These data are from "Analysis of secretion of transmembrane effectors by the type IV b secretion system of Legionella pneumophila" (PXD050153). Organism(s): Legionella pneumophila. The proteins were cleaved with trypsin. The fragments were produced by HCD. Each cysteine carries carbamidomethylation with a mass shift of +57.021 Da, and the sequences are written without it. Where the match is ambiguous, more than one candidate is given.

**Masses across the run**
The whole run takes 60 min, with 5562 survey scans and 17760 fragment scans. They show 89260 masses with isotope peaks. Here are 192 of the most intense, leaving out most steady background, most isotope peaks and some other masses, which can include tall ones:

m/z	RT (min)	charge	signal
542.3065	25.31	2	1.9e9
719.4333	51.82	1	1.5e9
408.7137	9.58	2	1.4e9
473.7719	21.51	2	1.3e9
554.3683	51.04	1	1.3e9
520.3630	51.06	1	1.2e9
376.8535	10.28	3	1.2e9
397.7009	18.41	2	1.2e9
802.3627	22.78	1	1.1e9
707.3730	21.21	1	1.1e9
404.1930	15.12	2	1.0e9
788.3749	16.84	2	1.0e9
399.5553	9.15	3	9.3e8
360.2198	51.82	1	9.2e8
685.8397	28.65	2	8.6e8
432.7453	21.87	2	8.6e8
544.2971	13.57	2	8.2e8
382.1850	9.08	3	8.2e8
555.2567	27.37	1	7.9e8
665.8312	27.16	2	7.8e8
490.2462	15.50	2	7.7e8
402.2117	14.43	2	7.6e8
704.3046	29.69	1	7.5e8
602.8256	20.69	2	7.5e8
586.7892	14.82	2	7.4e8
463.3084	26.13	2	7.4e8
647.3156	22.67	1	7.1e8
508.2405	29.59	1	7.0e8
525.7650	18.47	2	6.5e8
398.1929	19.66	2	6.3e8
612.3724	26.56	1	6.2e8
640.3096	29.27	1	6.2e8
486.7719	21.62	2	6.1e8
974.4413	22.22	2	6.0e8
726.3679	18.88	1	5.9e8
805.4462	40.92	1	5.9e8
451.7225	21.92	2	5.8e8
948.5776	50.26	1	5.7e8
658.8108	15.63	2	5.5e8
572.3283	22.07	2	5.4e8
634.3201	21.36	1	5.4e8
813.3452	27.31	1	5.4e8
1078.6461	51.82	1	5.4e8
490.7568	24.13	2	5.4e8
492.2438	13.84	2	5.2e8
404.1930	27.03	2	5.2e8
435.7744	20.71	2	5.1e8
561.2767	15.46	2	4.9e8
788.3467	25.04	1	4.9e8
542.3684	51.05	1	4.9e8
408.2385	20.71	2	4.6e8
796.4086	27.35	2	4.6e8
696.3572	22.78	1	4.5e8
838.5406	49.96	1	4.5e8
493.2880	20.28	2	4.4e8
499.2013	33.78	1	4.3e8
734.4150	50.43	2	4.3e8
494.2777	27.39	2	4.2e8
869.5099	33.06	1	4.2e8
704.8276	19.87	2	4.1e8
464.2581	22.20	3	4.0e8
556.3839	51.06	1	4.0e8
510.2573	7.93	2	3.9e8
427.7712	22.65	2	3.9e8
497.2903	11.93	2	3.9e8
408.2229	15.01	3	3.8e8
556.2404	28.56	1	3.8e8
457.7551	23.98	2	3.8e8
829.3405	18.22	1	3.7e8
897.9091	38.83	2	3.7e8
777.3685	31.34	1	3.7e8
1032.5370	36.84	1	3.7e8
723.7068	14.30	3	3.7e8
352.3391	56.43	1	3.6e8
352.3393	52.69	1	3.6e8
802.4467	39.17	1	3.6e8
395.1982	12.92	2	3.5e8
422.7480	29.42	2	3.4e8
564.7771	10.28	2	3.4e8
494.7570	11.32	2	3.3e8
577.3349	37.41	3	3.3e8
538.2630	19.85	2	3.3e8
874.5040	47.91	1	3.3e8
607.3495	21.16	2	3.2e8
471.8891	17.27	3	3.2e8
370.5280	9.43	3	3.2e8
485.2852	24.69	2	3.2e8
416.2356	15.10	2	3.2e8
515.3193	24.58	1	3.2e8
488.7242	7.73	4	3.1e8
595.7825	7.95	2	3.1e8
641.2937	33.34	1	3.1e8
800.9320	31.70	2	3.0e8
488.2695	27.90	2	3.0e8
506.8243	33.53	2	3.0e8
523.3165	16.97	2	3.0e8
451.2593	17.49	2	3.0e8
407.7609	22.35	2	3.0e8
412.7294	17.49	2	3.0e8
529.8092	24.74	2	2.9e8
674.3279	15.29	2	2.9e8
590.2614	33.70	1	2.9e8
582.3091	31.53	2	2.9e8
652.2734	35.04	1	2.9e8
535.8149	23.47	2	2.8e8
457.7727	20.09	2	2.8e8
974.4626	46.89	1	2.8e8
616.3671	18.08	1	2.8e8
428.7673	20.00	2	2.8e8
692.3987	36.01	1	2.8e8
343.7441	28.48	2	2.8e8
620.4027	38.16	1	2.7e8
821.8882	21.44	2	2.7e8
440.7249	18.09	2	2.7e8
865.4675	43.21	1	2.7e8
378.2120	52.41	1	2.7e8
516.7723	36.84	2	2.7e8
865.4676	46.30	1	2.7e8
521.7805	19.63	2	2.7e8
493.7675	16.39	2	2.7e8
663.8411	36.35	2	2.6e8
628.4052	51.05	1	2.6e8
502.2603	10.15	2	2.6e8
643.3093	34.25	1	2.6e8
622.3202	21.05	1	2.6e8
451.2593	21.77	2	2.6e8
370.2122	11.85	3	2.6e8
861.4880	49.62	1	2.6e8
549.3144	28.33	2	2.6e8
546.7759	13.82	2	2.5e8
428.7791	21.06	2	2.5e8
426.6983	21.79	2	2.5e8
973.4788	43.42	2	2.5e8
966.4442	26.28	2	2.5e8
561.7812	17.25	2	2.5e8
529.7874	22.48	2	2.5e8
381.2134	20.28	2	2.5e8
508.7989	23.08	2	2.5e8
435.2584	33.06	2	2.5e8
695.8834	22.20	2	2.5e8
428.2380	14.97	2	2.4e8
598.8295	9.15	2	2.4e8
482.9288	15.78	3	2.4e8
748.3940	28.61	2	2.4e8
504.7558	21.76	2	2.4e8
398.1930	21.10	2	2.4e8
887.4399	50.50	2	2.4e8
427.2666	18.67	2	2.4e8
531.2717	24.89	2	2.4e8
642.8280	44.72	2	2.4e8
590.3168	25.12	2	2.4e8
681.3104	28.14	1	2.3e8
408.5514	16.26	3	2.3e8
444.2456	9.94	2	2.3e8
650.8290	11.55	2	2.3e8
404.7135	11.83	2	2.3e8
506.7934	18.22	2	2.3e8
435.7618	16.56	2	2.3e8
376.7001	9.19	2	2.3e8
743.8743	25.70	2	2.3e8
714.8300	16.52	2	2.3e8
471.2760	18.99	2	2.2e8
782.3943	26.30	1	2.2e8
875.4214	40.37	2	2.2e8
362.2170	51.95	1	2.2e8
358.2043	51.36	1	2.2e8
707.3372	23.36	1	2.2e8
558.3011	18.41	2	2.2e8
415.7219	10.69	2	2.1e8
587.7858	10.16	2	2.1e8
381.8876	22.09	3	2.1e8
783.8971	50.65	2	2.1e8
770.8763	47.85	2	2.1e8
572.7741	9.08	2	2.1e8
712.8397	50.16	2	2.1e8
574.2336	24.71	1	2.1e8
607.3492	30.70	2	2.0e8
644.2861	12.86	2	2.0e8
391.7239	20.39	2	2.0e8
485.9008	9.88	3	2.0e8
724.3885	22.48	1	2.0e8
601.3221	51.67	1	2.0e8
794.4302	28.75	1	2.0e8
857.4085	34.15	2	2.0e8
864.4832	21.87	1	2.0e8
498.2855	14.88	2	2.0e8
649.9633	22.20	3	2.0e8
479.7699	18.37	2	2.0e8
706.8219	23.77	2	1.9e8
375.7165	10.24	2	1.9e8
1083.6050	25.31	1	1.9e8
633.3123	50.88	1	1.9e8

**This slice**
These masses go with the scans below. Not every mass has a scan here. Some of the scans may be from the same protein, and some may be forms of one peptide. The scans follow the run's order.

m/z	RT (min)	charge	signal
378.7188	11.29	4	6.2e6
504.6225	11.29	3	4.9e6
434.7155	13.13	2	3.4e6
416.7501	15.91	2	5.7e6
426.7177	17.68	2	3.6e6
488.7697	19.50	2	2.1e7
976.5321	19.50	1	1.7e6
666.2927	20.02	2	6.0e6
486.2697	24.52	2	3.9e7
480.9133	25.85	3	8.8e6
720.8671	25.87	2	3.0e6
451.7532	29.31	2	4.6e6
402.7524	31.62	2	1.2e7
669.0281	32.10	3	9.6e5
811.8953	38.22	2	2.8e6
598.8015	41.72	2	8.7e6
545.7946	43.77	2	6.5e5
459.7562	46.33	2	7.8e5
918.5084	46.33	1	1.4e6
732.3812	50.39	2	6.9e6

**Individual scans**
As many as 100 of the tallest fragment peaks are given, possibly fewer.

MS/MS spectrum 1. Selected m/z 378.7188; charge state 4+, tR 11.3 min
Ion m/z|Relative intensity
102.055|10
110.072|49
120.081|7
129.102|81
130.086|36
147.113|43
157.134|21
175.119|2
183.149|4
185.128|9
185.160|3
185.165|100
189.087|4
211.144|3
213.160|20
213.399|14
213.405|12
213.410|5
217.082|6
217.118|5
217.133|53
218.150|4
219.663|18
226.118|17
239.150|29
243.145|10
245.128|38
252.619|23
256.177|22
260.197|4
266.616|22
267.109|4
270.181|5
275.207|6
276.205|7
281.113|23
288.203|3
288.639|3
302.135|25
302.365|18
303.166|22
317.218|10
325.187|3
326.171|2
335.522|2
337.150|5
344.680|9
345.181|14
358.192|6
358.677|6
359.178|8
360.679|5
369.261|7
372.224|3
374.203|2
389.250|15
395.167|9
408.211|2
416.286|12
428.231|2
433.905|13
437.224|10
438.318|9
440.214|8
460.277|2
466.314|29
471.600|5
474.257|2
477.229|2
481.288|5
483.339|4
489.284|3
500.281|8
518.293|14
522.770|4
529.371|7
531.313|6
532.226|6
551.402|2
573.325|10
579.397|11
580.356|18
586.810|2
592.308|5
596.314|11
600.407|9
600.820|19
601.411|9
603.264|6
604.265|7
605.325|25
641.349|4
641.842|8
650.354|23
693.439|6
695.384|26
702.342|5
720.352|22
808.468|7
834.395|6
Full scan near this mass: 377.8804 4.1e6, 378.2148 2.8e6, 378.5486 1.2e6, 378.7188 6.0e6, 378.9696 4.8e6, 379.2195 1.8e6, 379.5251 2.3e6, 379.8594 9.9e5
Putative peptide: VIVRPLNDSENKK (99%)
From: L,D-transpeptidase (JBJ86_00690, A0AAN5SZD8)
Peaks accounted for: 147.113 [y1], 275.207 [y2], 389.250 [y3], 518.293 [y4], 605.325 [y5], 303.166 [y5^2], 720.352 [y6], 360.679 [y6^2], 834.395 [y7], 522.770 [y9^2], 600.820 [y10^2], 650.354 [y11^2], 433.905 [y11^3], 471.600 [y12^3], 213.160 [b2], 129.102 [y1-H2O], 130.086 [y1-NH3], 372.224 [y3-NH3], 500.281 [y4-H2O], 702.342 [y6-H2O], 592.308 [y10-NH3^2], 641.349 [y11-H2O^2], 641.842 [y11-NH3^2], 185.165 [a2], 325.187 [int. PLN], 369.261 [int. IVR], 440.214 [int. PLND], 466.314 [int. IVRP], 481.288 [int. RPLN], 102.055 [imm(E)]

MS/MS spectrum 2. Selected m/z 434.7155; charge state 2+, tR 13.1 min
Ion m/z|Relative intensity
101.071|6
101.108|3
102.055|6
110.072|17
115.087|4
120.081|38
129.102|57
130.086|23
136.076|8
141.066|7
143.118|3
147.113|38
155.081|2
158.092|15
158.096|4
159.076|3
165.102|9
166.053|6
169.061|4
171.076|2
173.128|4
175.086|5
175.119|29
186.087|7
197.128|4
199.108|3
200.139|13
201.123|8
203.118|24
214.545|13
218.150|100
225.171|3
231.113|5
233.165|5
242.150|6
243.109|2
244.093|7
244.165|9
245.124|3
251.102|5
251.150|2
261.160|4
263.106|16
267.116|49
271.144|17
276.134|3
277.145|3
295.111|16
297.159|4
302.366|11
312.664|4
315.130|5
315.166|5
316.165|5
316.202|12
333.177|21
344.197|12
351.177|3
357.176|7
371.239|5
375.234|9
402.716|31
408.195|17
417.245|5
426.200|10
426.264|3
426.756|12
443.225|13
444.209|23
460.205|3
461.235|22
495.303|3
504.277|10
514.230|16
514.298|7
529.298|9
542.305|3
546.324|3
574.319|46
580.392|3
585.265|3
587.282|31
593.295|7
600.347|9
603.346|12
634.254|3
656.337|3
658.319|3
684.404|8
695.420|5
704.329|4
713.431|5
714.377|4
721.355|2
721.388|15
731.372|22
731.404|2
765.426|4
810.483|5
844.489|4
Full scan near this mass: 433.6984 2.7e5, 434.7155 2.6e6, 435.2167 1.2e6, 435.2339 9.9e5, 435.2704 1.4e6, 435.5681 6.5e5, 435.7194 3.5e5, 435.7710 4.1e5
Putative peptide: M(ox)FIQDAK (99%)
From: L,D-transpeptidase (JBJ86_00690, A0AAN5SZD8)
Peaks accounted for: 147.113 [y1], 218.150 [y2], 333.177 [y3], 461.235 [y4], 574.319 [y5], 721.388 [y6], 295.111 [b2], 408.195 [b3], 129.102 [y1-H2O], 130.086 [y1-NH3], 200.139 [y2-H2O], 201.123 [y2-NH3], 315.166 [y3-H2O], 443.225 [y4-H2O], 444.209 [y4-NH3], 231.113 [b2-CH4SO], 344.197 [b3-CH4SO], 587.282 [b5-CH4SO], 634.254 [b5-NH3], 658.319 [b6-CH4SO], 267.116 [a2], 402.716 [p-CH4SO^2], 426.200 [p-NH3^2], 233.165 [int. FI-CO], 242.150 [int. IQ], 244.093 [int. QD], 261.160 [int. FI], 315.130 [int. QDA], 357.176 [int. IQD], 101.071 [imm(Q)], 101.108 [imm(K)], 120.081 [imm(F)]
Likely also present: ANHHLQVELSR/3 at m/z 435.23, with 175.119 [y1], 186.087 [b2], 375.234 [y3], 460.205 [b4], 504.277 [y4], 603.346 [y5], 731.404 [y6], 844.489 [y7]

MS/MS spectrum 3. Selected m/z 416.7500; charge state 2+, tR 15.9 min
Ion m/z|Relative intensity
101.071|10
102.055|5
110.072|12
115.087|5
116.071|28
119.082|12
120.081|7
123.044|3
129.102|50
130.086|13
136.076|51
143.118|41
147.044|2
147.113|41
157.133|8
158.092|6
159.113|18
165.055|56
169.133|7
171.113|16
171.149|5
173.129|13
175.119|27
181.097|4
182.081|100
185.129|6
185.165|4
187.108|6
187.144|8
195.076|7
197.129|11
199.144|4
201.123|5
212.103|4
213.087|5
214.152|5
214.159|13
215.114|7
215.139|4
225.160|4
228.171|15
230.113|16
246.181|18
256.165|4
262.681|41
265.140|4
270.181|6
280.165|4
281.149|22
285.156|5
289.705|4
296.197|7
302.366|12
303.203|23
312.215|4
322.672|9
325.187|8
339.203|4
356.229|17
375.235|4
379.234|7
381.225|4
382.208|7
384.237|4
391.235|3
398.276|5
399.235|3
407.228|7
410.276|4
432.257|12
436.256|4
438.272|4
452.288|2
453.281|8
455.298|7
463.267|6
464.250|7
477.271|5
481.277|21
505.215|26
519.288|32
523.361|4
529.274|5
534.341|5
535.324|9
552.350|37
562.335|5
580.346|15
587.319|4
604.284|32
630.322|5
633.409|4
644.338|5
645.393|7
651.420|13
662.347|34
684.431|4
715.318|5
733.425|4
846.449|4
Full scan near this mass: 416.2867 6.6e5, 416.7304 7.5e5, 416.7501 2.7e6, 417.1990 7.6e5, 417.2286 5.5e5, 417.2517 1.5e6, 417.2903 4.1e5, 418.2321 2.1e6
Putative peptide: VKQPVVY (99%)
From: LysM peptidoglycan-binding domain-containing protein (JBJ86_02200, A0AAN5PEJ2)
Peaks accounted for: 182.081 [y1], 281.149 [y2], 477.271 [y4], 733.425 [y6], 228.171 [b2], 356.229 [b3], 453.281 [b4], 552.350 [b5], 651.420 [b6], 339.203 [b3-NH3], 436.256 [b4-NH3], 534.341 [b5-H2O], 535.324 [b5-NH3], 633.409 [b6-H2O], 296.197 [int. PVV], 325.187 [int. QPV], 101.071 [imm(Q)], 136.076 [imm(Y)]

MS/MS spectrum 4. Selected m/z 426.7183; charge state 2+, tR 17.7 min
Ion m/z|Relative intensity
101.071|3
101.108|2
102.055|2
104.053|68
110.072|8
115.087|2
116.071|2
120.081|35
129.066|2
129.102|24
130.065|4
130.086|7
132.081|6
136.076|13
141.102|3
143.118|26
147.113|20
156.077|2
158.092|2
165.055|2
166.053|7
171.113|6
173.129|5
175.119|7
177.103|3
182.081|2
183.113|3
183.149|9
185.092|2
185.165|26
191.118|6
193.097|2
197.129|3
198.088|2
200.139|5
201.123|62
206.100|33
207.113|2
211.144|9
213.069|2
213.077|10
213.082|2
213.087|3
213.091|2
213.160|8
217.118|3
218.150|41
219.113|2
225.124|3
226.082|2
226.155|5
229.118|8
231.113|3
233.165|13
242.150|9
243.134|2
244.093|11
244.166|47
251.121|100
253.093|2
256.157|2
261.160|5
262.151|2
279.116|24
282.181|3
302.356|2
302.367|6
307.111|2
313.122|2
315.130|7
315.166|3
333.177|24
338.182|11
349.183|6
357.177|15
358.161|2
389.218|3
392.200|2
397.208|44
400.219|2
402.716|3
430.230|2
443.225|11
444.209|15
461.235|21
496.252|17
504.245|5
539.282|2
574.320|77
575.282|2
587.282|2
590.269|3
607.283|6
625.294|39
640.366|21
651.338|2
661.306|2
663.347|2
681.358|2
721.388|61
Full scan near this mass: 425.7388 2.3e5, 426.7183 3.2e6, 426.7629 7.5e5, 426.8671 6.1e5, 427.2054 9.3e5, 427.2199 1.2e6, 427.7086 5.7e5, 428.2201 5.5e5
Compared with scan 2, the neutral mass is about 15.99 Da lighter. Shared peaks include that scan's y1, y2, y3, y4, y5 and y6. Shifted by that mass: scan 2's b2 to 279.116, b3 to 392.200.
Putative peptide: MFIQDAK (99%)
From: L,D-transpeptidase (JBJ86_00690, A0AAN5SZD8)
Peaks accounted for: 147.113 [y1], 218.150 [y2], 333.177 [y3], 461.235 [y4], 574.320 [y5], 721.388 [y6], 279.116 [b2], 392.200 [b3], 129.102 [y1-H2O], 130.086 [y1-NH3], 200.139 [y2-H2O], 201.123 [y2-NH3], 315.166 [y3-H2O], 443.225 [y4-H2O], 444.209 [y4-NH3], 251.121 [a2], 233.165 [int. FI-CO], 242.150 [int. IQ], 244.093 [int. QD], 261.160 [int. FI], 315.130 [int. QDA], 357.177 [int. IQD], 389.218 [int. FIQ], 504.245 [int. FIQD], 101.071 [imm(Q)], 101.108 [imm(K)], 104.053 [imm(M)], 120.081 [imm(F)]

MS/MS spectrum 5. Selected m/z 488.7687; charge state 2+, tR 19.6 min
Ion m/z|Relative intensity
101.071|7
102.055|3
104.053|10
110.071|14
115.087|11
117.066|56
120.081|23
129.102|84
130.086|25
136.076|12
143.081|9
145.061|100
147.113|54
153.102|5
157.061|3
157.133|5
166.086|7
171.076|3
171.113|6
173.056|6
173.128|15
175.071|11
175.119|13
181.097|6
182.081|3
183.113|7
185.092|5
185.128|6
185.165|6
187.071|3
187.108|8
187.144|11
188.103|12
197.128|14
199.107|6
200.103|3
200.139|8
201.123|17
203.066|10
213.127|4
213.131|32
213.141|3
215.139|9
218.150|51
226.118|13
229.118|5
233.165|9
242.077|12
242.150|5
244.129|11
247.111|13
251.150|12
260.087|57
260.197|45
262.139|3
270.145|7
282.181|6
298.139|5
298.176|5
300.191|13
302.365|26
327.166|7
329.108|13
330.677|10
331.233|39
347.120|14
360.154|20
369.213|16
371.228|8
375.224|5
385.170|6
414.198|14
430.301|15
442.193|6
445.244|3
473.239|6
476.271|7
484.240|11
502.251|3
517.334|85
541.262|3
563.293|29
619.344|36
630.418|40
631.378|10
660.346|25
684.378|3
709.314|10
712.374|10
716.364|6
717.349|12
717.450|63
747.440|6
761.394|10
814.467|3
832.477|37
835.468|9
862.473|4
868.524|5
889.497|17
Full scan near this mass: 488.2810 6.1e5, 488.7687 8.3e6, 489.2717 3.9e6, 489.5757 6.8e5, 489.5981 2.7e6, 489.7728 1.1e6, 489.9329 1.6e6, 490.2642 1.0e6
Putative peptide: SGDSLSVIAK (99%)
From: LysM peptidoglycan-binding domain-containing protein (JBJ86_02200, A0AAN5PEJ2)
Peaks accounted for: 147.113 [y1], 218.150 [y2], 331.233 [y3], 430.301 [y4], 517.334 [y5], 630.418 [y6], 717.450 [y7], 832.477 [y8], 889.497 [y9], 145.061 [b2], 260.087 [b3], 347.120 [b4], 129.102 [y1-H2O], 130.086 [y1-NH3], 200.139 [y2-H2O], 201.123 [y2-NH3], 814.467 [y8-H2O], 242.077 [b3-H2O], 329.108 [b4-H2O], 442.193 [b5-H2O], 117.066 [a2], 157.133 [int. IA-CO], 173.056 [int. GD], 175.071 [int. DS-CO], 185.128 [int. IA], 187.108 [int. SV], 203.066 [int. DS], 282.181 [int. LSV-H2O], 300.191 [int. LSV], 371.228 [int. SVIA]

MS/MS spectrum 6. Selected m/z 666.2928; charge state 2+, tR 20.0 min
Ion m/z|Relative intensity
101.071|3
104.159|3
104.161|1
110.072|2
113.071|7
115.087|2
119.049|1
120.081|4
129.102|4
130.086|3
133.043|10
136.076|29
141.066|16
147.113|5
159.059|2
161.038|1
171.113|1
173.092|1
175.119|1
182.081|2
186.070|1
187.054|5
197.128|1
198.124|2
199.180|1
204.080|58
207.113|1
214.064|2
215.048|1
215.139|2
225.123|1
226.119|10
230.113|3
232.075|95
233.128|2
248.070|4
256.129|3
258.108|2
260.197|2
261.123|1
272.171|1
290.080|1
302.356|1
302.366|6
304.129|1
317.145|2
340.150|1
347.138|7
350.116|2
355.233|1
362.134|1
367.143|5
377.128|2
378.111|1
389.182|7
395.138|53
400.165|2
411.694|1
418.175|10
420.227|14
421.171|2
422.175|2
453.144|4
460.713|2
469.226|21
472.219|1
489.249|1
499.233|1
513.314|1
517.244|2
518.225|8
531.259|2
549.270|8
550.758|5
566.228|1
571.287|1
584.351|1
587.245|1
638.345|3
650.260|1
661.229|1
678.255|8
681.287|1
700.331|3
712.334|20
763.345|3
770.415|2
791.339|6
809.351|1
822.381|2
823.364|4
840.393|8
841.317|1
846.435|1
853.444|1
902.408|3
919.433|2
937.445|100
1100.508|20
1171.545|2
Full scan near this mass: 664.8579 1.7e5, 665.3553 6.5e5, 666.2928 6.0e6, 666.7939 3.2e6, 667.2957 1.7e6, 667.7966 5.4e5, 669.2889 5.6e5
Putative peptide: CAYPQYECIK (99%)
From: L,D-transpeptidase (JBJ86_00690, A0AAN5SZD8)
Peaks accounted for: 147.113 [y1], 260.197 [y2], 420.227 [y3], 549.270 [y4], 712.334 [y5], 840.393 [y6], 937.445 [y7], 469.226 [y7^2], 1100.508 [y8], 550.758 [y8^2], 1171.545 [y9], 232.075 [b2], 395.138 [b3], 129.102 [y1-H2O], 130.086 [y1-NH3], 531.259 [y4-H2O], 822.381 [y6-H2O], 823.364 [y6-NH3], 411.694 [y6-H2O^2], 919.433 [y7-H2O], 460.713 [y7-NH3^2], 214.064 [b2-H2O], 377.128 [b3-H2O], 133.043 [a1], 204.080 [a2], 367.143 [a3], 198.124 [int. PQ-CO], 226.119 [int. PQ], 233.128 [int. YP-CO], 261.123 [int. YP], 290.080 [int. EC], 389.182 [int. YPQ], 421.171 [int. QYE], 453.144 [int. YEC], 518.225 [int. PQYE], 566.228 [int. YECI], 678.255 [int. PQYEC], 791.339 [int. PQYECI], 101.071 [imm(Q)], 136.076 [imm(Y)]

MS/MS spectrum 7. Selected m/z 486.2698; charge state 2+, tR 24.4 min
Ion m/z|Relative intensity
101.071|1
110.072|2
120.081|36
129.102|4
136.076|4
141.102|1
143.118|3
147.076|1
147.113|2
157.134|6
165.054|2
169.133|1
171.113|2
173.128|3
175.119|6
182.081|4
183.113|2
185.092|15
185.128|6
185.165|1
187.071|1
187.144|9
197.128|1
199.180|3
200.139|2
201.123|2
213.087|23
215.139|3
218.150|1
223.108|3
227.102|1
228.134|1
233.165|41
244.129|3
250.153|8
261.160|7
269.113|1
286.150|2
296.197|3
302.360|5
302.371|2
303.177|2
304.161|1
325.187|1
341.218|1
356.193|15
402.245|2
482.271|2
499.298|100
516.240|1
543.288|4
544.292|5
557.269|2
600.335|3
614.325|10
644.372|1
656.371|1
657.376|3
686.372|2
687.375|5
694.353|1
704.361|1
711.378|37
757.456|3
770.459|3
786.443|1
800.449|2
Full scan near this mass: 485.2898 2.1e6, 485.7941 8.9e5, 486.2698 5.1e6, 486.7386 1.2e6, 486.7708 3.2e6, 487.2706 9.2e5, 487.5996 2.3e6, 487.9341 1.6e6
Putative peptide: LFPDPVQR (95%)
From: L,D-transpeptidase (JBJ86_00690, A0AAN5SZD8)
Peaks accounted for: 175.119 [y1], 303.177 [y2], 402.245 [y3], 499.298 [y4], 250.153 [y4^2], 614.325 [y5], 711.378 [y6], 356.193 [y6^2], 261.160 [b2], 286.150 [y2-NH3], 482.271 [y4-NH3], 694.353 [y6-NH3], 233.165 [a2], 169.133 [int. PV-CO], 185.092 [int. PD-CO], 197.128 [int. PV], 200.139 [int. VQ-CO], 213.087 [int. PD], 228.134 [int. VQ], 325.187 [int. PVQ], 101.071 [imm(Q)], 120.081 [imm(F)]

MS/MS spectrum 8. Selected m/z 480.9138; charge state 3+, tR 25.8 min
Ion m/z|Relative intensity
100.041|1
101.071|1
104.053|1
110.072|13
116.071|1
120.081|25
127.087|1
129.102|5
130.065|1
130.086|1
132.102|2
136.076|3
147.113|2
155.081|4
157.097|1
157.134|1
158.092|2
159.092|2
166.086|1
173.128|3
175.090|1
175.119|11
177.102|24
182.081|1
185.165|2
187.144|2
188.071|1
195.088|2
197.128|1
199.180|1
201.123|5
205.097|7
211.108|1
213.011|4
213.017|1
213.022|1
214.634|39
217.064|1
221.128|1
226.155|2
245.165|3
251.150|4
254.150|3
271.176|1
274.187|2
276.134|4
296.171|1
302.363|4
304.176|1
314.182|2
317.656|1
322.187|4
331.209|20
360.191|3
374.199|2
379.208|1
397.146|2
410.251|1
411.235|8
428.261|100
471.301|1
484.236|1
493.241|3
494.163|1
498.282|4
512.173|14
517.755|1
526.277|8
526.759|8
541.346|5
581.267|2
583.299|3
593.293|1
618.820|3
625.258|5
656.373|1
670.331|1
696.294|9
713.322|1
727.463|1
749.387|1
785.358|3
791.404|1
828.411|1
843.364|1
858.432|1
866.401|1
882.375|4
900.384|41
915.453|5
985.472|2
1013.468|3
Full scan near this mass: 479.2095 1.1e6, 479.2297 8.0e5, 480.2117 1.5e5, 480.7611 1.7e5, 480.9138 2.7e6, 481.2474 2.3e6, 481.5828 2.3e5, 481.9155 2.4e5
Putative peptide: GFALHGSDDIPGVR (99%)
From: L,D-transpeptidase (JBJ86_00690, A0AAN5SZD8)
Peaks accounted for: 175.119 [y1], 274.187 [y2], 331.209 [y3], 428.261 [y4], 214.634 [y4^2], 541.346 [y5], 271.176 [y5^2], 656.373 [y6], 858.432 [y8], 915.453 [y9], 526.759 [y10^2], 618.820 [y12^2], 205.097 [b2], 276.134 [b3], 526.277 [b5], 583.299 [b6], 670.331 [b7], 785.358 [b8], 900.384 [b9], 1013.468 [b10], 158.092 [y1-NH3], 314.182 [y3-NH3], 410.251 [y4-H2O], 411.235 [y4-NH3], 517.755 [y10-H2O^2], 882.375 [b9-H2O], 177.102 [a2], 498.282 [a5], 985.472 [a10], 127.087 [int. PG-CO], 129.102 [int. GV-CO], 155.081 [int. PG], 157.097 [int. GV], 195.088 [int. HG], 251.150 [int. LH], 254.150 [int. PGV], 322.187 [int. ALH], 379.208 [int. ALHG], 397.146 [int. HGSD], 110.072 [imm(H)], 120.081 [imm(F)]

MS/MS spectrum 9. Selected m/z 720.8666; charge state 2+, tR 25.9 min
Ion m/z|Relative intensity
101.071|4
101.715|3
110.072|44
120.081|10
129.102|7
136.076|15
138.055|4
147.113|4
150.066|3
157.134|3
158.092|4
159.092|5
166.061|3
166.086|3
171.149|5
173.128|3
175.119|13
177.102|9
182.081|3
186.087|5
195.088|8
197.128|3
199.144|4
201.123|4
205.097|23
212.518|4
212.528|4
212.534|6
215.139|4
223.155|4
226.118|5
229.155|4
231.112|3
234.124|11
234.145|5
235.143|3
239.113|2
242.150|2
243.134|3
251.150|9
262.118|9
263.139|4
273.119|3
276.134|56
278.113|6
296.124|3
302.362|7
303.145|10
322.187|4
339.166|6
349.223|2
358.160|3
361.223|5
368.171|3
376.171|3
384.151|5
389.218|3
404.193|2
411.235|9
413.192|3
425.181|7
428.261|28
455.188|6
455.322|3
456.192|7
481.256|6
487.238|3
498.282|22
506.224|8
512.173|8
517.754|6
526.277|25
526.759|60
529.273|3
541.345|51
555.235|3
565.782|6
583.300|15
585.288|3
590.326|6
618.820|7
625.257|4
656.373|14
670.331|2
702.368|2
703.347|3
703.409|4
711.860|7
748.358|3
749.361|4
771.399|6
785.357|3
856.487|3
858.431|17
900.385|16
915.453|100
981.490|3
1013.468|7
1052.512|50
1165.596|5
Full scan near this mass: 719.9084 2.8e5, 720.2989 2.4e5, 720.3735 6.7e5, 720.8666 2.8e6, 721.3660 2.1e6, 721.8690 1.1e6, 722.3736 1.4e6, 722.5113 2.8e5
The same neutral mass as scan 8, at another charge and at about the same time. The peaks in common include scan 8's y1, y4, y5, y6, y8, y9, y10^2 and y12^2.
Putative peptide: GFALHGSDDIPGVR (99%)
From: L,D-transpeptidase (JBJ86_00690, A0AAN5SZD8)
Peaks accounted for: 175.119 [y1], 428.261 [y4], 541.345 [y5], 656.373 [y6], 771.399 [y7], 858.431 [y8], 915.453 [y9], 1052.512 [y10], 526.759 [y10^2], 1165.596 [y11], 618.820 [y12^2], 205.097 [b2], 276.134 [b3], 389.218 [b4], 526.277 [b5], 583.300 [b6], 670.331 [b7], 785.357 [b8], 900.385 [b9], 1013.468 [b10], 158.092 [y1-NH3], 411.235 [y4-NH3], 517.754 [y10-H2O^2], 177.102 [a2], 361.223 [a4], 498.282 [a5], 711.860 [p-H2O^2], 195.088 [int. HG], 223.155 [int. LH-CO], 251.150 [int. LH], 322.187 [int. ALH], 110.072 [imm(H)], 120.081 [imm(F)]

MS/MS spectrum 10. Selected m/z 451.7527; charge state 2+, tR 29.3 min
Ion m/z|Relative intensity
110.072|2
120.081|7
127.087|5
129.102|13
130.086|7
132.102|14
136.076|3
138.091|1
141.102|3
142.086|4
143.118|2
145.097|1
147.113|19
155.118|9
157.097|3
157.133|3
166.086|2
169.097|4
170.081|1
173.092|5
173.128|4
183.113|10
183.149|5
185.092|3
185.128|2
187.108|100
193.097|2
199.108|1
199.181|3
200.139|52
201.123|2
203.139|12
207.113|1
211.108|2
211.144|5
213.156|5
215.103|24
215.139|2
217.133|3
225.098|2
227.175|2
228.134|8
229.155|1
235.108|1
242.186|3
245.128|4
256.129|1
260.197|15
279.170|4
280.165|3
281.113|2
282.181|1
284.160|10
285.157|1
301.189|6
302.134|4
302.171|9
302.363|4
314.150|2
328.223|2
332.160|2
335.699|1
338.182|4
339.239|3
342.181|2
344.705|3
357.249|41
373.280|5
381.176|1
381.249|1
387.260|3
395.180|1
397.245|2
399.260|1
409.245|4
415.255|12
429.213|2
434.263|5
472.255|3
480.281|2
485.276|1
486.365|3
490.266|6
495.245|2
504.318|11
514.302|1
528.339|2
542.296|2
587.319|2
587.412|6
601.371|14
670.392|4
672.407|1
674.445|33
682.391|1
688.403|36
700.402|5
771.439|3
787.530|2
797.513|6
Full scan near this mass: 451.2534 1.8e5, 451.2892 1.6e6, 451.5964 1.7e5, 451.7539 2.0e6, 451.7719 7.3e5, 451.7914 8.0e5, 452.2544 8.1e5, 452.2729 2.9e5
Putative peptide: DVSPFPLK (99%)
From: L,D-transpeptidase (JBJ86_00690, A0AAN5SZD8)
Peaks accounted for: 147.113 [y1], 260.197 [y2], 357.249 [y3], 504.318 [y4], 601.371 [y5], 301.189 [y5^2], 688.403 [y6], 344.705 [y6^2], 215.103 [b2], 302.134 [b3], 129.102 [y1-H2O], 130.086 [y1-NH3], 242.186 [y2-H2O], 339.239 [y3-H2O], 670.392 [y6-H2O], 335.699 [y6-H2O^2], 381.176 [b4-H2O], 187.108 [a2], 157.097 [int. SP-CO], 183.149 [int. PL-CO], 185.092 [int. SP], 211.144 [int. PL], 217.133 [int. PF-CO], 245.128 [int. PF], 284.160 [int. VSP], 314.150 [int. SPF-H2O], 332.160 [int. SPF], 342.181 [int. PFP], 429.213 [int. SPFP], 120.081 [imm(F)]

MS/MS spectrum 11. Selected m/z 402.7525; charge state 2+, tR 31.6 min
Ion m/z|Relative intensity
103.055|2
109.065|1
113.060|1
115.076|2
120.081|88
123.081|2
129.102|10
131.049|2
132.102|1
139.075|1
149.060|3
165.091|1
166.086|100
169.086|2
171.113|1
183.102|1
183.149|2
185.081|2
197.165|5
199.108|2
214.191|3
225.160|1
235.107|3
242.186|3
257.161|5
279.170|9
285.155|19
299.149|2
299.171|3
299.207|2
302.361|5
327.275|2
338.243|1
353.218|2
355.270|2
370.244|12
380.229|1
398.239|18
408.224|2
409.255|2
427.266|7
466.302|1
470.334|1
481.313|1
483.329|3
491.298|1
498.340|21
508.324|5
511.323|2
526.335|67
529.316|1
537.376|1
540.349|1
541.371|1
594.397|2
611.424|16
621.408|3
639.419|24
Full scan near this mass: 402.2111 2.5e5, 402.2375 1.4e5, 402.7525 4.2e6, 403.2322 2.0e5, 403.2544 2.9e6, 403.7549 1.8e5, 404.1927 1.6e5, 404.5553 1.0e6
Putative peptide: none found

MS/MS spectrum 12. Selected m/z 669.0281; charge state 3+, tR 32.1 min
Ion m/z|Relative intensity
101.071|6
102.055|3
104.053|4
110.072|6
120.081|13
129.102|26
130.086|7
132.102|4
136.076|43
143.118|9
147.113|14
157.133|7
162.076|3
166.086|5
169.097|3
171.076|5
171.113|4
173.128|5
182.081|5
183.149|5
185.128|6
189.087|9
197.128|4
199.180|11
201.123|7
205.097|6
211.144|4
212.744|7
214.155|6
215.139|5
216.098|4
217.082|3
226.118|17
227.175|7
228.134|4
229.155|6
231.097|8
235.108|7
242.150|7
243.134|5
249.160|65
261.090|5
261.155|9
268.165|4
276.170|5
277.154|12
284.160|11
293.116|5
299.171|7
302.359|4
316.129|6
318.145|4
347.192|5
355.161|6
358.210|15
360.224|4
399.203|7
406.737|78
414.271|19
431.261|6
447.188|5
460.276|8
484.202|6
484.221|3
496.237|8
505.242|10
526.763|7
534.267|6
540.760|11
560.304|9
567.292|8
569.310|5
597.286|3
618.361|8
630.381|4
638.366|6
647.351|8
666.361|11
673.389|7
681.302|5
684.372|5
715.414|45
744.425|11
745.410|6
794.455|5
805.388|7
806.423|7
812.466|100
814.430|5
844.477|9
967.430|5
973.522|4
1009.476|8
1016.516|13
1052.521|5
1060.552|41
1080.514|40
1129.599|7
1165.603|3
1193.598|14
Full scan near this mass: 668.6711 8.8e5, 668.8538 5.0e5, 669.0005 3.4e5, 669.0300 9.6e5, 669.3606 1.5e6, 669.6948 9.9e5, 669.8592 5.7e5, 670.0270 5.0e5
Putative peptide: IGPEHIM(ox)ASGALPPGFPAVK (90%)
From: Uncharacterized protein (C3928_11800, A0A2S6EX27)
Peaks accounted for: 147.113 [y1], 414.271 [y4], 618.361 [y6], 715.414 [y7], 358.210 [y7^2], 812.466 [y8], 406.737 [y8^2], 171.113 [b2], 268.165 [b3], 534.267 [b5], 647.351 [b6], 1009.476 [b10], 505.242 [b10^2], 1080.514 [b11], 540.760 [b11^2], 1193.598 [b12], 129.102 [y1-H2O], 130.086 [y1-NH3], 229.155 [y2-NH3], 496.237 [b10-H2O^2], 1016.516 [b11-CH4SO], 1129.599 [b12-CH4SO], 143.118 [a2], 1052.521 [a11], 1165.603 [a12], 157.133 [int. AL-CO], 169.097 [int. PA], 183.149 [int. LP-CO], 185.128 [int. AL], 205.097 [int. GF], 211.144 [int. LP], 216.098 [int. ASG], 242.150 [int. GAL], 399.203 [int. PPGF], 567.292 [int. PPGFPA], 569.310 [int. PGFPAV], 102.055 [imm(E)], 104.053 [imm(M)], 110.072 [imm(H)], 120.081 [imm(F)]

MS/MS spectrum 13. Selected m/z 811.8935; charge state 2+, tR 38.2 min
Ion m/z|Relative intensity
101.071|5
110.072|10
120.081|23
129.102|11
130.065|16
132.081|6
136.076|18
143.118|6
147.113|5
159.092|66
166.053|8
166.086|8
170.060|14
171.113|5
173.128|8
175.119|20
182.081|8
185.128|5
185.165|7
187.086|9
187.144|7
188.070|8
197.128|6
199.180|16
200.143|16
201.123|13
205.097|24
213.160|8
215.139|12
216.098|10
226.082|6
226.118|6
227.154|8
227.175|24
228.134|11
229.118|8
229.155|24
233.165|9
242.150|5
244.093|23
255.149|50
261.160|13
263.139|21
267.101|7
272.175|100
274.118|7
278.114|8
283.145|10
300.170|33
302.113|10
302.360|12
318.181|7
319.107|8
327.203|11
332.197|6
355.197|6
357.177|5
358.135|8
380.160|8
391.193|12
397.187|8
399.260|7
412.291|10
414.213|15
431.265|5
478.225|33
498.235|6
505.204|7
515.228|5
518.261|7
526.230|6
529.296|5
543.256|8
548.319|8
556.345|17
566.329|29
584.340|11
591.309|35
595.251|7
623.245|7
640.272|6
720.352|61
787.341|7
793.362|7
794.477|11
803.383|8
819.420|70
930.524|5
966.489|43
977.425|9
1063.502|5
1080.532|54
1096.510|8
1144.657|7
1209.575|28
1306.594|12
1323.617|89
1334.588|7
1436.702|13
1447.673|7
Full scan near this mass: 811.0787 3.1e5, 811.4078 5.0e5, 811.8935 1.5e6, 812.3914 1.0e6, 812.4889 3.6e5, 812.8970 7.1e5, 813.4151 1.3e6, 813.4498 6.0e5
Putative peptide: WLNENFVELSSER (99%)
From: L,D-transpeptidase (JBJ86_00690, A0AAN5SZD8)
Peaks accounted for: 175.119 [y1], 391.193 [y3], 478.225 [y4], 591.309 [y5], 720.352 [y6], 819.420 [y7], 966.489 [y8], 1080.532 [y9], 1209.575 [y10], 1323.617 [y11], 1436.702 [y12], 300.170 [b2], 414.213 [b3], 543.256 [b4], 1063.502 [y9-NH3], 1306.594 [y11-NH3], 397.187 [b3-NH3], 526.230 [b4-NH3], 640.272 [b5-NH3], 787.341 [b6-NH3], 272.175 [a2], 803.383 [p-NH3^2], 173.128 [int. LS-CO], 201.123 [int. LS], 216.098 [int. NE-CO], 226.082 [int. NE-H2O], 228.134 [int. LN], 229.118 [int. VE], 244.093 [int. NE], 357.177 [int. LNE], 358.135 [int. NEN], 505.204 [int. NENF], 120.081 [imm(F)], 159.092 [imm(W)]

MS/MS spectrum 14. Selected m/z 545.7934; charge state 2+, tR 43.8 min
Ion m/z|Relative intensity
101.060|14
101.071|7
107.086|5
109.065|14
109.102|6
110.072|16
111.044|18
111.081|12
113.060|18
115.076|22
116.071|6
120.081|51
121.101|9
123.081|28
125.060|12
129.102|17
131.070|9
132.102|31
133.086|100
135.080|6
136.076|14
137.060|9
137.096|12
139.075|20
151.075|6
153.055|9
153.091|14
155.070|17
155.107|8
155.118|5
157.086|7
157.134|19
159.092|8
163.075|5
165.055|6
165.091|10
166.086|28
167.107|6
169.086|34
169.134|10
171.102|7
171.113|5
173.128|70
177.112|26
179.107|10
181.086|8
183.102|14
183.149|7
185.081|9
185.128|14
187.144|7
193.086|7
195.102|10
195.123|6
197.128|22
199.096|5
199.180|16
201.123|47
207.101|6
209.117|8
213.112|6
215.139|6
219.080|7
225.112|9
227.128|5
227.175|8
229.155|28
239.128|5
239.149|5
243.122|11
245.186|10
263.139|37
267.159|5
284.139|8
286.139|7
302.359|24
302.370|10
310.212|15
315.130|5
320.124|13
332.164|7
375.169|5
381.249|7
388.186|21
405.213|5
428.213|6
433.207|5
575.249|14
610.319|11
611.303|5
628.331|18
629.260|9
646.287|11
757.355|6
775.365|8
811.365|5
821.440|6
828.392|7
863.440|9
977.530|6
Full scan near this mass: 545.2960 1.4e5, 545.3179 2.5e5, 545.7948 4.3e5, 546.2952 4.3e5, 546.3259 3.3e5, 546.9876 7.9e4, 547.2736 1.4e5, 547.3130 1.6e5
Putative peptide: no confident match

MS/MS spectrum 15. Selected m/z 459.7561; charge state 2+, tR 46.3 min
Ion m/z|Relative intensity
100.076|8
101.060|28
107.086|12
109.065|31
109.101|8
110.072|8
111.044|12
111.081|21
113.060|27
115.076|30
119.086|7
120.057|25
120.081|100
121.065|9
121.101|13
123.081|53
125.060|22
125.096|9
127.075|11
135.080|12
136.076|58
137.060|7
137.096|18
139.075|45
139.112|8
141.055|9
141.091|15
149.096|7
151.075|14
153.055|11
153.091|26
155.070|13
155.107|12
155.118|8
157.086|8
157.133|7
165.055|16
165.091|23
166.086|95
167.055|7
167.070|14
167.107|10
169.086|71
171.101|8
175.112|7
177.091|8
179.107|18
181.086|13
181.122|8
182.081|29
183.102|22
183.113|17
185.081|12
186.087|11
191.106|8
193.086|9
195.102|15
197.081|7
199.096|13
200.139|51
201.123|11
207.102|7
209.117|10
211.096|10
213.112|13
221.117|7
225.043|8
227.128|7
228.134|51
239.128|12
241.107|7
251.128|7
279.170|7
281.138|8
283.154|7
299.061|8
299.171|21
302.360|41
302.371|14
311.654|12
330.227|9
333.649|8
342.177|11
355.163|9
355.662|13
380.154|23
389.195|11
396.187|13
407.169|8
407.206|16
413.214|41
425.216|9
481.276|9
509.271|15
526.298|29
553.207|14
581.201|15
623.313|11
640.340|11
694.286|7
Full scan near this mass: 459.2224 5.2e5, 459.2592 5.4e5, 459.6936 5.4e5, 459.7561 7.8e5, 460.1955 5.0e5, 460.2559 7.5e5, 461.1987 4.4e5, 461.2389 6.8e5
Putative peptide: NLANINIF (98%)
From: L,D-transpeptidase (JBJ86_00690, A0AAN5SZD8)
Peaks accounted for: 166.086 [y1], 279.170 [y2], 228.134 [b2], 299.171 [b3], 413.214 [b4], 526.298 [b5], 640.340 [b6], 396.187 [b4-NH3], 509.271 [b5-NH3], 623.313 [b6-NH3], 200.139 [a2], 342.177 [int. NIN], 120.081 [imm(F)]

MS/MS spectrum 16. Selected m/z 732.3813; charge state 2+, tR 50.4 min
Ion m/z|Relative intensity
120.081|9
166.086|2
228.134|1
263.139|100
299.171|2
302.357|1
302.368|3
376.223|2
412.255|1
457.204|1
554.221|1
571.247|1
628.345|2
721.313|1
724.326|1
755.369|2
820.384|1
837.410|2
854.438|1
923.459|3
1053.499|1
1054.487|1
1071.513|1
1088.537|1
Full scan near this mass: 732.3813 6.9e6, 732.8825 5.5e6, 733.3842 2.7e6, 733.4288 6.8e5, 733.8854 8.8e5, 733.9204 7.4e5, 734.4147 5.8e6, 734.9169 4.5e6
Putative peptide: NLANINIFDVSPF (40%)
From: L,D-transpeptidase (JBJ86_00690, A0AAN5SZD8), if the peptide is right
Peaks accounted for: 166.086 [y1], 263.139 [y2], 228.134 [b2], 299.171 [b3], 412.255 [int. LANI], 120.081 [imm(F)]

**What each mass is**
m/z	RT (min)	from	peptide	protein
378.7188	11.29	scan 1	VIVRPLNDSENKK	L,D-transpeptidase (A0AAN5SZD8)
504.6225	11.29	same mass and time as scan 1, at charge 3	VIVRPLNDSENKK	L,D-transpeptidase (A0AAN5SZD8)
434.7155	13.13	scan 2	M(ox)FIQDAK	L,D-transpeptidase (A0AAN5SZD8)
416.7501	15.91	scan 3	VKQPVVY	LysM peptidoglycan-binding domain-containing protein (A0AAN5PEJ2)
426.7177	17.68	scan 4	MFIQDAK	L,D-transpeptidase (A0AAN5SZD8)
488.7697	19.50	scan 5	SGDSLSVIAK	LysM peptidoglycan-binding domain-containing protein (A0AAN5PEJ2)
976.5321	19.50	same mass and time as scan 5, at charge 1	SGDSLSVIAK	LysM peptidoglycan-binding domain-containing protein (A0AAN5PEJ2)
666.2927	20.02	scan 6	CAYPQYECIK	L,D-transpeptidase (A0AAN5SZD8)
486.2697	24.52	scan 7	LFPDPVQR	L,D-transpeptidase (A0AAN5SZD8)
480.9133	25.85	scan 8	GFALHGSDDIPGVR	L,D-transpeptidase (A0AAN5SZD8)
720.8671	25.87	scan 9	GFALHGSDDIPGVR	L,D-transpeptidase (A0AAN5SZD8)
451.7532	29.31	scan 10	DVSPFPLK	L,D-transpeptidase (A0AAN5SZD8)
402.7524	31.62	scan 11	not assigned	-
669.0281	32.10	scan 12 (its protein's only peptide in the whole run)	IGPEHIM(ox)ASGALPPGFPAVK	Uncharacterized protein (A0A2S6EX27) (rests on one peptide)
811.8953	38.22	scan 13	WLNENFVELSSER	L,D-transpeptidase (A0AAN5SZD8)
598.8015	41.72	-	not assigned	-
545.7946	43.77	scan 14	not assigned	-
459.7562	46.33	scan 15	NLANINIF	L,D-transpeptidase (A0AAN5SZD8)
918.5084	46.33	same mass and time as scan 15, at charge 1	NLANINIF	L,D-transpeptidase (A0AAN5SZD8)
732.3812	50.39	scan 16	NLANINIFDVSPF (only a guess)	L,D-transpeptidase (A0AAN5SZD8), if the peptide is right

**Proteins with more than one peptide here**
- Scans 1, 2, 4, 6, 7, 8, 9, 10, 13 and 15: 8 peptides of L,D-transpeptidase (JBJ86_00690, A0AAN5SZD8). These scans cover residues 28-37, 47-54, 78-93, 180-193, 201-220 and 228-240 of its 240 residues. Scan 16 may belong here too.
- Scans 3 and 5: 2 peptides of LysM peptidoglycan-binding domain-containing protein (JBJ86_02200, A0AAN5PEJ2). These scans cover residues 429-435 and 439-448 of its 479 residues.